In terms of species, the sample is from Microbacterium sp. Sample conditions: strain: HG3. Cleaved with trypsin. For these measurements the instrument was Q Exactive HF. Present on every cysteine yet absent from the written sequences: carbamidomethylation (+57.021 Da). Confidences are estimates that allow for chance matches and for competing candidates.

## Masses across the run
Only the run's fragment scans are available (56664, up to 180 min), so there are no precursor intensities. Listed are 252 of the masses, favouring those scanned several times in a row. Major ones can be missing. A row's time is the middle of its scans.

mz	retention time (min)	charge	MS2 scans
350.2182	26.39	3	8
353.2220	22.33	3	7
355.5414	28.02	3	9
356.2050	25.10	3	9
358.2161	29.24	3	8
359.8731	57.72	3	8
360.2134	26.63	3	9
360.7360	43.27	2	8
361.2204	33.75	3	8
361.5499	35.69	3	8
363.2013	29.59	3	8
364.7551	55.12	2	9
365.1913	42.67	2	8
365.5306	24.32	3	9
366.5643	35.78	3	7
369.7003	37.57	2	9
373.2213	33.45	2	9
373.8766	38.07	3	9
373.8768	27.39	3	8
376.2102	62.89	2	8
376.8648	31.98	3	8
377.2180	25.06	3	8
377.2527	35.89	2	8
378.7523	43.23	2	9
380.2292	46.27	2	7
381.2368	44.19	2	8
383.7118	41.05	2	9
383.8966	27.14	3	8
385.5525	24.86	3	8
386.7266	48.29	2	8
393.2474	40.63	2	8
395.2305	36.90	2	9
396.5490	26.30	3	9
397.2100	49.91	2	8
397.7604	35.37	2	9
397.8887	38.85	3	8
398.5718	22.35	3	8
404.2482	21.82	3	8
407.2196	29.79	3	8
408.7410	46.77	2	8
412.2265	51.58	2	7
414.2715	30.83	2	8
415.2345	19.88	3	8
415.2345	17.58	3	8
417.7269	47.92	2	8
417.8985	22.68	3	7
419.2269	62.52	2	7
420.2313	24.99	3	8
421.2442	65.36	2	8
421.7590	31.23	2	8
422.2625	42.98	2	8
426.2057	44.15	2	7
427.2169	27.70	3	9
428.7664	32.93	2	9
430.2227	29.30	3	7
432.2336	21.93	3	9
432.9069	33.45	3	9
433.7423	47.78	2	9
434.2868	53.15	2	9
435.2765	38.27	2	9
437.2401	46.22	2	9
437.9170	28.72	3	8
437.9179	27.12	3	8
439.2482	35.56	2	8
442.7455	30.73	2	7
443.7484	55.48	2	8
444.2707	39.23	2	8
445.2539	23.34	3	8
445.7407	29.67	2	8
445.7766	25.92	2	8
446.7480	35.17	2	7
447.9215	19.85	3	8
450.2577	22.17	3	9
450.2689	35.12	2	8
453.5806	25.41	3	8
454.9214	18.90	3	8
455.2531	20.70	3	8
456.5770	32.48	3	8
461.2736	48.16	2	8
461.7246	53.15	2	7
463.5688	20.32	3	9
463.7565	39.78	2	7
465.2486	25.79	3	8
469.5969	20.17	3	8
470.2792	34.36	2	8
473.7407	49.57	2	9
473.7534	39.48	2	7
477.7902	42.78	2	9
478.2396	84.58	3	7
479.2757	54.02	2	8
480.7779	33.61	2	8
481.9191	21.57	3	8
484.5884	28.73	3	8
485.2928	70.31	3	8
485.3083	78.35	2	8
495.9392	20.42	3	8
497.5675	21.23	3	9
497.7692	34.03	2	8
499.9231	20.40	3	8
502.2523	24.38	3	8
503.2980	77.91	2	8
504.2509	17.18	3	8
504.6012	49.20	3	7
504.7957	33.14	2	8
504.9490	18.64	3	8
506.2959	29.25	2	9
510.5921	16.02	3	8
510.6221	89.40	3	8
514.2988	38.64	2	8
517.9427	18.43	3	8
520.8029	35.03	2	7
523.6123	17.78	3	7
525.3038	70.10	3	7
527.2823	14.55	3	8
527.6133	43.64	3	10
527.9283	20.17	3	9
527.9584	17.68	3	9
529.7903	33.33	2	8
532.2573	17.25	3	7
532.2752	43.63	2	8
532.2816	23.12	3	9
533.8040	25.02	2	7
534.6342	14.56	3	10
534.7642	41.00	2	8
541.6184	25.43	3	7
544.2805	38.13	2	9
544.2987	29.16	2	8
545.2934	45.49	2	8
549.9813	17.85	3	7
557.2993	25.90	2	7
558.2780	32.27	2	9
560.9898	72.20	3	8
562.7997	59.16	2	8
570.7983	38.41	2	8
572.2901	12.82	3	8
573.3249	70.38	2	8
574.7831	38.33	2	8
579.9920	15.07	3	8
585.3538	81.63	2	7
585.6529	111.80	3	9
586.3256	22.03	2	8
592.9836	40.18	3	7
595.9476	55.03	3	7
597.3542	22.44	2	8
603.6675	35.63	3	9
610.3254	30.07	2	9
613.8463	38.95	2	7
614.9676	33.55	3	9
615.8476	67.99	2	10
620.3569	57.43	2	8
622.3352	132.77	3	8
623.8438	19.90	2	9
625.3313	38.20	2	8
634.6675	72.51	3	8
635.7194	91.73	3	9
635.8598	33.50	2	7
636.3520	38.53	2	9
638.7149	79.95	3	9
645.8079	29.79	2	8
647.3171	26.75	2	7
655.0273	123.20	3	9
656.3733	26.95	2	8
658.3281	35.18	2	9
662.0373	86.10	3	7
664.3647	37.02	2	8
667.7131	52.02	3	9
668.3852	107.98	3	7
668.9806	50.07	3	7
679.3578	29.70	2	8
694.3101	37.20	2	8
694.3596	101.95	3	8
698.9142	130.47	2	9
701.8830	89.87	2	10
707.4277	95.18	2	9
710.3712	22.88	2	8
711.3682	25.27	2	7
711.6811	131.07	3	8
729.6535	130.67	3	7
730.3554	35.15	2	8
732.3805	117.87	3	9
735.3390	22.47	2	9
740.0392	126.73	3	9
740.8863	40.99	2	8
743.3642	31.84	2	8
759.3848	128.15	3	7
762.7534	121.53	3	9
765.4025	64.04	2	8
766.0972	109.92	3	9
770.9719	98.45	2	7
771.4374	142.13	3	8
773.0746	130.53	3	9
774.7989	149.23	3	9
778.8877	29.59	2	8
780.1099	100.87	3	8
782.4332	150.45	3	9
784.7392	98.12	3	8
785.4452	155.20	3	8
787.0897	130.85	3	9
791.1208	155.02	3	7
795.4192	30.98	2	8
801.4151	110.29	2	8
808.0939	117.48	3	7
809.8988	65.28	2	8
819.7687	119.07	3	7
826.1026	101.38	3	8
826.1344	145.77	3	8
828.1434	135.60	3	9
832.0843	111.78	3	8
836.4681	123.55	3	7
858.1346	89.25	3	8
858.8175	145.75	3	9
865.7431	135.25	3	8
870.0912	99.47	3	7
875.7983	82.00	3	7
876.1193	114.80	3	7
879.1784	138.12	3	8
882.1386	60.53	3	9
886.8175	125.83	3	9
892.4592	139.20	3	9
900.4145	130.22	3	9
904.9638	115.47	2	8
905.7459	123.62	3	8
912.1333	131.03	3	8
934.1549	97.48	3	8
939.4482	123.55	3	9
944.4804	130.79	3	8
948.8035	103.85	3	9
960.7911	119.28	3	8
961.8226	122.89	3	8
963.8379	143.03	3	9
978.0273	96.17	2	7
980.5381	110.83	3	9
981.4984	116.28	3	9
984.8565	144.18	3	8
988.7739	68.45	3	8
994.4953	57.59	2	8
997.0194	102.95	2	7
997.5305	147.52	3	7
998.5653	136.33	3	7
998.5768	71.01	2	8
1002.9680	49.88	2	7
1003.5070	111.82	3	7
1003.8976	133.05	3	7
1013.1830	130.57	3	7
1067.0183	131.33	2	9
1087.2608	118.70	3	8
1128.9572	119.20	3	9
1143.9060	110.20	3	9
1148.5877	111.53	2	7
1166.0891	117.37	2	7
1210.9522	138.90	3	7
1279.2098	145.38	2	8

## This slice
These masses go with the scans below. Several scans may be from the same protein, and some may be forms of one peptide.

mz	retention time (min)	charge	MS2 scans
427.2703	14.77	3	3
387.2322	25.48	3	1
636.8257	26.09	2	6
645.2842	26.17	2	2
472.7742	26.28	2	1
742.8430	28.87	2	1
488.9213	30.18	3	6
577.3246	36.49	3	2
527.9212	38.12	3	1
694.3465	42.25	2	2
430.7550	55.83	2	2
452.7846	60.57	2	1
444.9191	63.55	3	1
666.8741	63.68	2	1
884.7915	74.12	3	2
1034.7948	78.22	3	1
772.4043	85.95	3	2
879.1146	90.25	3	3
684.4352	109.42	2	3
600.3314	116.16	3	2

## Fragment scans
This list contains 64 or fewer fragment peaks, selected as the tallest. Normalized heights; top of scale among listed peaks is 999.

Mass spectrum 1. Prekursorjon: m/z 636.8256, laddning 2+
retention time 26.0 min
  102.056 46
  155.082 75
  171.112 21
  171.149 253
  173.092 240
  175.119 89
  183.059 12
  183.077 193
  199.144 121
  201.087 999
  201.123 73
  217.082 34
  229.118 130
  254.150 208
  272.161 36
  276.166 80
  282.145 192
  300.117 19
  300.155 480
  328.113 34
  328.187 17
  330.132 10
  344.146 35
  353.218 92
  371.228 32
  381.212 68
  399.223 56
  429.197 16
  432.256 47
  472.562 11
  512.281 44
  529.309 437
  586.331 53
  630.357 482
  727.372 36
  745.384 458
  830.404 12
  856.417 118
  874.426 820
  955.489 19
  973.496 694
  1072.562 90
Best hit: EAVVEDTPGVTR, 0.99
From: GTPase Der (der, A0A4Y4BCM1, Microbacterium maritypicum)
Peaks accounted for:
ion	m/z
y1	175.119
y2	276.166
y4	432.256
y5	529.309
y6	630.357
y7	745.384
y8	874.426
y9	973.496
y10	1072.562
b2	201.087
b3	300.155
b4	399.223
y5-17	512.281
y7-18	727.372
y8-18	856.417
y9-18	955.489
b2-18	183.077
b3-18	282.145
b4-18	381.212
a1	102.056
a2	173.092
a3	272.161
a4	371.228
int. PG	155.082
int. AV	171.112
int. VV-28	171.149
int. VV	199.144
int. VT	201.123
int. DT	217.082
int. VE	229.118
int. PGV	254.150
int. VVE	328.187
int. VED	344.146

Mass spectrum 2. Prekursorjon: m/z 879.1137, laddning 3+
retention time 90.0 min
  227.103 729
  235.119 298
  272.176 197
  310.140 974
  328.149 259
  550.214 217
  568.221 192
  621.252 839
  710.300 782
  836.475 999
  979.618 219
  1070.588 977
Best hit: (pyro)-QEPETAALWSLGLGEPHPVSAIHGR, 0.60; alternatively other, 0.40
From: GTPase Der (der, A0A4Y4BCM1, Microbacterium maritypicum), if the peptide is right
Peaks accounted for:
ion	m/z
y8	836.475
y10	1070.588
b5	568.221
b7	710.300
b5-18	550.214
b6-18	621.252
a3	310.140
int. EP	227.103
int. PH	235.119
int. PET	328.149

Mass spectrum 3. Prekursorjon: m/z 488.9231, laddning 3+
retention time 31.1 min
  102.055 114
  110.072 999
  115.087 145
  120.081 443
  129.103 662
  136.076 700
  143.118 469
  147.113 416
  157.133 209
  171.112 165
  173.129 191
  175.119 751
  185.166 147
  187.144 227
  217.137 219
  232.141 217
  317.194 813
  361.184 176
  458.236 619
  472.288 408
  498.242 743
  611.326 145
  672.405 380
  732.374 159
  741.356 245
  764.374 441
Best hit: SRVDPEGLLHEGR, 0.99
Peaks accounted for:
ion	m/z
y1	175.119
y2	232.141
y3	361.184
y4	498.242
y5	611.326
b4	458.236
b7	741.356
Imm-E	102.055
Imm-H	110.072

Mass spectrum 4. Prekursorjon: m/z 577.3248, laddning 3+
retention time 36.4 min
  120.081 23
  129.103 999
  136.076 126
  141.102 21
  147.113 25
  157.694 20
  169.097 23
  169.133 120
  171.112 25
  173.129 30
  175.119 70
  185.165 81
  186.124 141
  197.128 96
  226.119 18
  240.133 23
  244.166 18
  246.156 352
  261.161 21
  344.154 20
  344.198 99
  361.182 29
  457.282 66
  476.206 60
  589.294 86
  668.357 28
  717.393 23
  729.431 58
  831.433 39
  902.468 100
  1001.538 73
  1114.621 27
Best hit: SGKPVFLVANKIDDAR, 0.99
From: GTPase Der (der, A0A4Y4BCM1, Microbacterium maritypicum)
Peaks accounted for:
ion	m/z
y1	175.119
y2	246.156
y3	361.182
y4	476.206
y5	589.294
y6	717.393
y7	831.433
y8	902.468
y9	1001.538
y10	1114.621
b7	729.431
y3-17	344.154
int. PVF	344.198
int. PVFL	457.282
Imm-F	120.081

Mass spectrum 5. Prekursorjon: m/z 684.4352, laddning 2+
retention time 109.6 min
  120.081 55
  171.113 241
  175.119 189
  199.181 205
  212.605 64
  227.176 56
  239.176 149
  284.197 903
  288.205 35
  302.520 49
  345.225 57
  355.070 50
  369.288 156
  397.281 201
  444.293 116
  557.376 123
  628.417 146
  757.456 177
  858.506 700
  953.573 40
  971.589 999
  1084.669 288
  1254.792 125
Best hit: IGLILTEALVGLR, 0.99
Peaks accounted for:
ion	m/z
y1	175.119
y2	288.205
y3	345.225
y4	444.293
y5	557.376
y6	628.417
y7	757.456
y8	858.506
y9	971.589
y10	1084.669
b2	171.113
b3	284.197
b4	397.281
y9-18	953.573
a4	369.288
int. LI-28	199.181
int. LI	227.176

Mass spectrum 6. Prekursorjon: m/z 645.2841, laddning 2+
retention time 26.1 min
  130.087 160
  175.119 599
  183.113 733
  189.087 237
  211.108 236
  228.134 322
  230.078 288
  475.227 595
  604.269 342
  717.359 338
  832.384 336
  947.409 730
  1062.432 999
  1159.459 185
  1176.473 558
Best hit: LNDDDLENADR, 0.99
From: GTPase Der (der, A0A4Y4BCM1, Microbacterium maritypicum)
Peaks accounted for:
ion	m/z
y1	175.119
y4	475.227
y5	604.269
y6	717.359
y7	832.384
y8	947.409
y9	1062.432
y10	1176.473
b2	228.134
y10-17	1159.459
b2-17	211.108
int. ND	230.078

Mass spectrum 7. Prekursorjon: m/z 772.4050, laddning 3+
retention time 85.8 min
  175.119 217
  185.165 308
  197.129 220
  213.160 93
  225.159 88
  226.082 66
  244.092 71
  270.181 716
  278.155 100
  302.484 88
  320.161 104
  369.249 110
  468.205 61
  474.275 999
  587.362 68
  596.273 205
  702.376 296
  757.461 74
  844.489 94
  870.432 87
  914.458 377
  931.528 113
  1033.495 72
Best hit: GVIVYPEGTLTRDPDLWPMR, 0.90
From: a variant or close relative of Lysophospholipid acyltransferase family protein (PWF71_09120, A0AAJ5SGR9, Microbacterium maritypicum)
Peaks accounted for:
ion	m/z
y1	175.119
y5	702.376
y7	914.458
b3	270.181
b4	369.249

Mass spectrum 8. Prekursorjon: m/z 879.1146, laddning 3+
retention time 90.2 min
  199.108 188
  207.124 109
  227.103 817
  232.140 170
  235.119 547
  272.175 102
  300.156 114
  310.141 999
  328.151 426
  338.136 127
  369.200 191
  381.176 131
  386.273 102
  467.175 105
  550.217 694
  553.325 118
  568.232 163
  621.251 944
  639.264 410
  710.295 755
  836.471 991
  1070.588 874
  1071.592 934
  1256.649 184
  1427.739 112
Best hit: (pyro)-QEPETAALWSLGLGEPHPVSAIHGR, 0.90
From: GTPase Der (der, A0A4Y4BCM1, Microbacterium maritypicum)
Peaks accounted for:
ion	m/z
y2	232.140
y3	369.200
y5	553.325
y8	836.471
y10	1070.588
y12	1256.649
b3	338.136
b4	467.175
b5	568.232
b6	639.264
b7	710.295
b5-18	550.217
b6-18	621.251
a3	310.141
int. EP-28	199.108
int. PH-28	207.124
int. EP	227.103
int. PH	235.119
int. LGE	300.156
int. PET	328.151
y10 13C	1071.592

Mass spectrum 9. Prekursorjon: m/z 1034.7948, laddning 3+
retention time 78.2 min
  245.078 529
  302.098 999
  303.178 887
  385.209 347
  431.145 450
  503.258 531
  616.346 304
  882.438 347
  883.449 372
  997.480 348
Best hit: ADDEYEGGPDQLAEKMDQLDEHLAEQR, 0.90
From: GTPase Der (der, A0A4Y4BCM1, Microbacterium maritypicum)
Peaks accounted for:
ion	m/z
y2	303.178
y4	503.258
y5	616.346
y7	882.438
y8	997.480
b3	302.098
b4	431.145
int. DE	245.078
y7 13C	883.449

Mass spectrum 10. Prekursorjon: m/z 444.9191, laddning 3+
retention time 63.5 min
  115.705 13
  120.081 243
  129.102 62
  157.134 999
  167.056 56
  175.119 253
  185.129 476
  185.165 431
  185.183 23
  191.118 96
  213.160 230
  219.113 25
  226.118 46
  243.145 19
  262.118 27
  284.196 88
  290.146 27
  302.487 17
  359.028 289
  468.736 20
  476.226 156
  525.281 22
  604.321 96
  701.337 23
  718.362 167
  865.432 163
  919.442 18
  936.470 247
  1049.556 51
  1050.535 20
Best hit: ALVLAFNKWDR, 0.99
From: GTPase Der (der, A0A4Y4BCM1, Microbacterium maritypicum)
Peaks accounted for:
ion	m/z
y1	175.119
y2	290.146
y3	476.226
y4	604.321
y5	718.362
y6	865.432
y7	936.470
y7^2+	468.736
y8	1049.556
y8^2+	525.281
b2	185.129
b3	284.196
y5-17	701.337
y7-17	919.442
a2	157.134
int. LV-28	185.165
int. AF-28	191.118
int. LV	213.160
int. AF	219.113
int. NK	243.145
int. FN	262.118
Imm-F	120.081

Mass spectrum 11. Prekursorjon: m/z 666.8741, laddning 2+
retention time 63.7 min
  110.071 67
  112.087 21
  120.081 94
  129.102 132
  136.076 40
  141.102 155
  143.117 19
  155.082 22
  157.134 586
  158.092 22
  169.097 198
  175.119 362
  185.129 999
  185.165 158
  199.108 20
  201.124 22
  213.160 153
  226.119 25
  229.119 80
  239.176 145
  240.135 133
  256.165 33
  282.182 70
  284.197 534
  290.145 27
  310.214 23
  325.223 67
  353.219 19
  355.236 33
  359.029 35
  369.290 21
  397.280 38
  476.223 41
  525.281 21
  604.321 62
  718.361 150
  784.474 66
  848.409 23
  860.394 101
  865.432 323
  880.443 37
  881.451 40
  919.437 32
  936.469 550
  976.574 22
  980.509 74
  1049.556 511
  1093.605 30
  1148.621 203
Same neutral mass as scan 10, in a different charge state and at about the same time. The peaks in common include that scan's y2, y3, y4, y5, y6, y7, y8 and y8^2+.
Best hit: ALVLAFNKWDR, 0.99
From: GTPase Der (der, A0A4Y4BCM1, Microbacterium maritypicum)
Peaks accounted for:
ion	m/z
y1	175.119
y2	290.145
y3	476.223
y4	604.321
y5	718.361
y6	865.432
y7	936.469
y8	1049.556
y8^2+	525.281
y9	1148.621
b2	185.129
b3	284.197
b4	397.280
y1-17	158.092
y6-17	848.409
y7-17	919.437
a2	157.134
int. LV-28	185.165
int. LV	213.160
Imm-R-17	112.087
Imm-F	120.081

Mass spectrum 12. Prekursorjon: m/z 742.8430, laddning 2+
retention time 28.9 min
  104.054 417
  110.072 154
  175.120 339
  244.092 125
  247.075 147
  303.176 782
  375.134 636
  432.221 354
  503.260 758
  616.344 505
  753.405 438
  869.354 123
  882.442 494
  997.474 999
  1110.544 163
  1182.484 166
Against scan 9, this peptide measures about 1617.69 Da lighter. Recurring here: scan 9's y2, y4, y5, y7 and y8.
Best hit: MDQLDEHLAEQR, 0.99
From: GTPase Der (der, A0A4Y4BCM1, Microbacterium maritypicum)
Peaks accounted for:
ion	m/z
y1	175.120
y2	303.176
y3	432.221
y4	503.260
y5	616.344
y6	753.405
y7	882.442
y8	997.474
y9	1110.544
b2	247.075
b3	375.134
b7	869.354
int. DQ	244.092
Imm-M	104.054
Imm-H	110.072

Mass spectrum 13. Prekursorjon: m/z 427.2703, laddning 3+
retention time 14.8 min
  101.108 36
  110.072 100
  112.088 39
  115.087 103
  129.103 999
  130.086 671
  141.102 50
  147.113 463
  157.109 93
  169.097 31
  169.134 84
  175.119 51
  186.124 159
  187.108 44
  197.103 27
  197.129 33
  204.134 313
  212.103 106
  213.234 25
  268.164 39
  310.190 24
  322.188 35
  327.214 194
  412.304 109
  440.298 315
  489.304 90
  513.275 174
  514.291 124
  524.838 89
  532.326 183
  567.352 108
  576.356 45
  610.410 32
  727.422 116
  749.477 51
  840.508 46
Best hit: RVAILGRPNVGK, 0.99
From: GTPase Der (der, A0A4Y4BCM1, Microbacterium maritypicum)
Peaks accounted for:
ion	m/z
y1	147.113
y2	204.134
y7	727.422
y8	840.508
b3	327.214
b4	440.298
b6	610.410
b9^2+	489.304
b11^2+	567.352
y1-18	129.103
y1-17	130.086
y2-18	186.124
y2-17	187.108
b3-17	310.190
b7-17	749.477
a4	412.304
int. PN	212.103
Imm-K	101.108
Imm-R-17	112.088

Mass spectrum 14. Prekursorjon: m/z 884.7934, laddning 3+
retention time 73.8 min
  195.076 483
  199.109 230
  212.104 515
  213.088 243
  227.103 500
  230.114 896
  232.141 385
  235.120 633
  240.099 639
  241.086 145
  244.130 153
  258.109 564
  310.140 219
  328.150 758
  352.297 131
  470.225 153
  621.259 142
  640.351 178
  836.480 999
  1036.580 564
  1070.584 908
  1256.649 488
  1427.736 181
Relative to scan 8, the neutral mass is about 17.04 Da heavier. Recurring here: scan 8's y2, y8, y10 and y12.
Best hit: QEPETAALWSLGLGEPHPVSAIHGR, 0.90
From: GTPase Der (der, A0A4Y4BCM1, Microbacterium maritypicum)
Peaks accounted for:
ion	m/z
y2	232.141
y6	640.351
y8	836.480
y10	1070.584
y12	1256.649
b2	258.109
b2-18	240.099
b2-17	241.086
a2	230.114
int. EP-28	199.109
int. EP	227.103
int. PH	235.120
int. TAA	244.130
int. PET-18	310.140
int. PET	328.150
int. PETAA	470.225

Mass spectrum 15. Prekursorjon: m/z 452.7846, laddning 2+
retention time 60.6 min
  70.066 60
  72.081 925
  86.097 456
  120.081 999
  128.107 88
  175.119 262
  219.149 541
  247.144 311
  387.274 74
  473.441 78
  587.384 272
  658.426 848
Best hit: VFASIVLR, 0.99
Peaks accounted for:
ion	m/z
y1	175.119
y3	387.274
y5	587.384
y6	658.426
b2	247.144
a2	219.149
Imm-V	72.081
Imm-L/I	86.097
Imm-F	120.081

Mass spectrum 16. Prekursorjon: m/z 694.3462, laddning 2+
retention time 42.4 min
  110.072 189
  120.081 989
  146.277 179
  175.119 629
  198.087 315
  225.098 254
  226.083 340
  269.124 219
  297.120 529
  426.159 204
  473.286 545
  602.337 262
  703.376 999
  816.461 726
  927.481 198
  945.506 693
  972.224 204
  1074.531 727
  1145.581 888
Best hit: QNAEELTENLAR, 0.99
Peaks accounted for:
ion	m/z
y1	175.119
y4	473.286
y5	602.337
y6	703.376
y7	816.461
y8	945.506
y9	1074.531
y10	1145.581
y8-18	927.481
b2-18	225.098
b2-17	226.083
b3-17	297.120
b4-17	426.159

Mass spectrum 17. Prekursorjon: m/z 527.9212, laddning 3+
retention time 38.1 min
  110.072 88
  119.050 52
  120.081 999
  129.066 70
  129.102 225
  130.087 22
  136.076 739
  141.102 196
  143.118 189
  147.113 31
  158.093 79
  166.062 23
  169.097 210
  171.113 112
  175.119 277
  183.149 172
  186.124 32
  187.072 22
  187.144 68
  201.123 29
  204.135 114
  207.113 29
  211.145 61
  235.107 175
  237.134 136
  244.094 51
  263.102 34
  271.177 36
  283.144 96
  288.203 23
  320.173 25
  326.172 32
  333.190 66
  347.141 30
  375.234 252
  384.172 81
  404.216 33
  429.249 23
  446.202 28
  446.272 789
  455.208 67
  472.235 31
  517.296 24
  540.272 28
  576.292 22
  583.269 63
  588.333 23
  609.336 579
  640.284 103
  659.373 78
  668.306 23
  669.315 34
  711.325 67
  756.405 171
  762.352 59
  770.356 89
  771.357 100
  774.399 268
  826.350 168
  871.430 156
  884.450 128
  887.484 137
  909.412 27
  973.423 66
Best hit: VHM(ox)AQGADFYASLR, 0.99
From: GTPase Der (der, A0A4Y4BCM1, Microbacterium maritypicum)
Peaks accounted for:
ion	m/z
y1	175.119
y2	288.203
y3	375.234
y4	446.272
y5	609.336
y6	756.405
y7	871.430
b2	237.134
b3	384.172
b4	455.208
b5	583.269
b6	640.284
b7	711.325
b8	826.350
b9	973.423
y1-17	158.093
y2-17	271.177
y4-17	429.249
b3-64	320.173
b6-64	576.292
b8-64	762.352
int. GA	129.066
int. AD	187.072
int. SL	201.123
int. YA-28	207.113
int. YA	235.107
int. GAD	244.094
int. DF	263.102
int. M(ox)AQ	347.141
Imm-H	110.072
Imm-F	120.081
Imm-Y	136.076

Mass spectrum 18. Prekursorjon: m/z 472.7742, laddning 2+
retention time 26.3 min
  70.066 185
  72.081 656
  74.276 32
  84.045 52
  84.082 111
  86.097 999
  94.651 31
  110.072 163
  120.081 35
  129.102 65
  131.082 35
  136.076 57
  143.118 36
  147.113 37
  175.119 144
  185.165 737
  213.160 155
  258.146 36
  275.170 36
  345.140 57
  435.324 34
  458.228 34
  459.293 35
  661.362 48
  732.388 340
Best hit: LVGTDALQK, 0.98
Peaks accounted for:
ion	m/z
y1	147.113
y2	275.170
y4	459.293
y7	732.388
b2	213.160
y1-18	129.102
y2-17	258.146
a2	185.165
int. GTDA	345.140
Imm-V	72.081
Imm-Q-17	84.045
Imm-K-17	84.082
Imm-L/I	86.097

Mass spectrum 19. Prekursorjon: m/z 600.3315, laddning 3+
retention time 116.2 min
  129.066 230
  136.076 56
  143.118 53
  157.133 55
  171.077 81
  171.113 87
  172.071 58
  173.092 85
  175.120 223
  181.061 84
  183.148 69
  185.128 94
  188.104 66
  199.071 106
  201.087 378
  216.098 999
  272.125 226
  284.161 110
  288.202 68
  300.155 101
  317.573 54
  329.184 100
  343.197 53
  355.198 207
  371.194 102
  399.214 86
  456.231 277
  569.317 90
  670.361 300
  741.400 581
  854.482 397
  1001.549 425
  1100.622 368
Best hit: TNLAEAVVFLATLGSHR, 0.99
Peaks accounted for:
ion	m/z
y1	175.120
y3	399.214
y4	456.231
y5	569.317
y6	670.361
y7	741.400
y8	854.482
y9	1001.549
y10	1100.622
b2	216.098
b3	329.184
b2-17	199.071
a2	188.104
int. AV-28	143.118
int. LA-28	157.133
int. AV	171.113
int. AT	173.092
int. LA	185.128
int. AE	201.087
int. AEA	272.125
int. EAV	300.155
int. ATLG	343.197
int. AEAV	371.194

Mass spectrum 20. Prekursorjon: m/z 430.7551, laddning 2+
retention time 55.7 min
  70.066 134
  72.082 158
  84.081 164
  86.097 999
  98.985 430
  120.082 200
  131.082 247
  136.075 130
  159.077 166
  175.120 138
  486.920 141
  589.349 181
Best hit: SALAMVLR, 0.90
From: DnaJ domain-containing protein (F6W70_00195, A0AAD3X294, Microbacterium maritypicum)
Peaks accounted for:
ion	m/z
y1	175.120
y5	589.349
b2	159.077
a2	131.082
Imm-V	72.082
Imm-L/I	86.097

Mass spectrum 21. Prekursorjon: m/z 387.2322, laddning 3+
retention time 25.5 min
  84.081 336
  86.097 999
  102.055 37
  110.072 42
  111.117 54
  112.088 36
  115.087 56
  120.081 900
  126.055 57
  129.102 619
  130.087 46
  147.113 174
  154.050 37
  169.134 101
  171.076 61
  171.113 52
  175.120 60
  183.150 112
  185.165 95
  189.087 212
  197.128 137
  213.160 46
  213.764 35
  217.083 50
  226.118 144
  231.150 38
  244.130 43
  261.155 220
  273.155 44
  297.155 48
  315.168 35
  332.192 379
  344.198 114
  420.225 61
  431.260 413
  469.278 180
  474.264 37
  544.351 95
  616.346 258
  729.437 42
Compared with scan 4, this peptide measures about 570.28 Da lighter. Recurring here: that scan's b7. Shifted by that mass: scan 4's y6 to 147.113 (y1 here), y7 to 261.155 (y2 here), y8 to 332.192 (y3 here), y9 to 431.260 (y4 here), y10 to 544.351 (y5 here).
Best hit: SGKPVFLVANK, 0.99
From: GTPase Der (der, A0A4Y4BCM1, Microbacterium maritypicum)
Peaks accounted for:
ion	m/z
y1	147.113
y2	261.155
y3	332.192
y4	431.260
y5	544.351
b3	273.155
b5	469.278
b6	616.346
b7	729.437
y1-18	129.102
y1-17	130.087
y2-17	244.130
y3-17	315.168
int. PV-28	169.134
int. VA	171.113
int. LV-28	185.165
int. PV	197.128
int. LV	213.160
int. PVF	344.198
Imm-K-17	84.081
Imm-L/I	86.097
Imm-F	120.081

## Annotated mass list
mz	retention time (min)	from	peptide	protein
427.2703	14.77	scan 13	RVAILGRPNVGK	der
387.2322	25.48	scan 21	SGKPVFLVANK	der
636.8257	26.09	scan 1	EAVVEDTPGVTR	der
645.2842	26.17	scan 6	LNDDDLENADR	der
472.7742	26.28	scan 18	LVGTDALQK	-
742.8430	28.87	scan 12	MDQLDEHLAEQR	der
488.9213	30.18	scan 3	SRVDPEGLLHEGR	-
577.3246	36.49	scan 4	SGKPVFLVANKIDDAR	der
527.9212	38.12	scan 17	VHM(ox)AQGADFYASLR	der
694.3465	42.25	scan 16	QNAEELTENLAR	-
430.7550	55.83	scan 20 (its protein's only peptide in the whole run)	SALAMVLR	DnaJ domain-containing protein (A0AAD3X294) (rests on one peptide)
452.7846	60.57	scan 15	VFASIVLR	-
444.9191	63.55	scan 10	ALVLAFNKWDR	der
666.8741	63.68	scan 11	ALVLAFNKWDR	der
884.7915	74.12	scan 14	QEPETAALWSLGLGEPHPVSAIHGR	der
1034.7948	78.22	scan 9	ADDEYEGGPDQLAEKMDQLDEHLAEQR	der
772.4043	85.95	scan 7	GVIVYPEGTLTRDPDLWPMR	a variant or close relative of Lysophospholipid acyltransferase family protein (A0AAJ5SGR9)
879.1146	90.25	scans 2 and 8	(pyro)-QEPETAALWSLGLGEPHPVSAIHGR	der
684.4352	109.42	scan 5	IGLILTEALVGLR	-
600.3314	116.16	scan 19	TNLAEAVVFLATLGSHR	-

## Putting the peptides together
- Scans 1, 4, 6, 8, 9, 10, 11, 12, 13, 14, 17 and 21: 10 peptides of GTPase Der (der, A0A4Y4BCM1, Microbacterium maritypicum). These scans cover residues 2-28, 90-101, 172-212, 241-252, 301-314 and 352-373 of its 506 residues. Scan 2 may belong here too.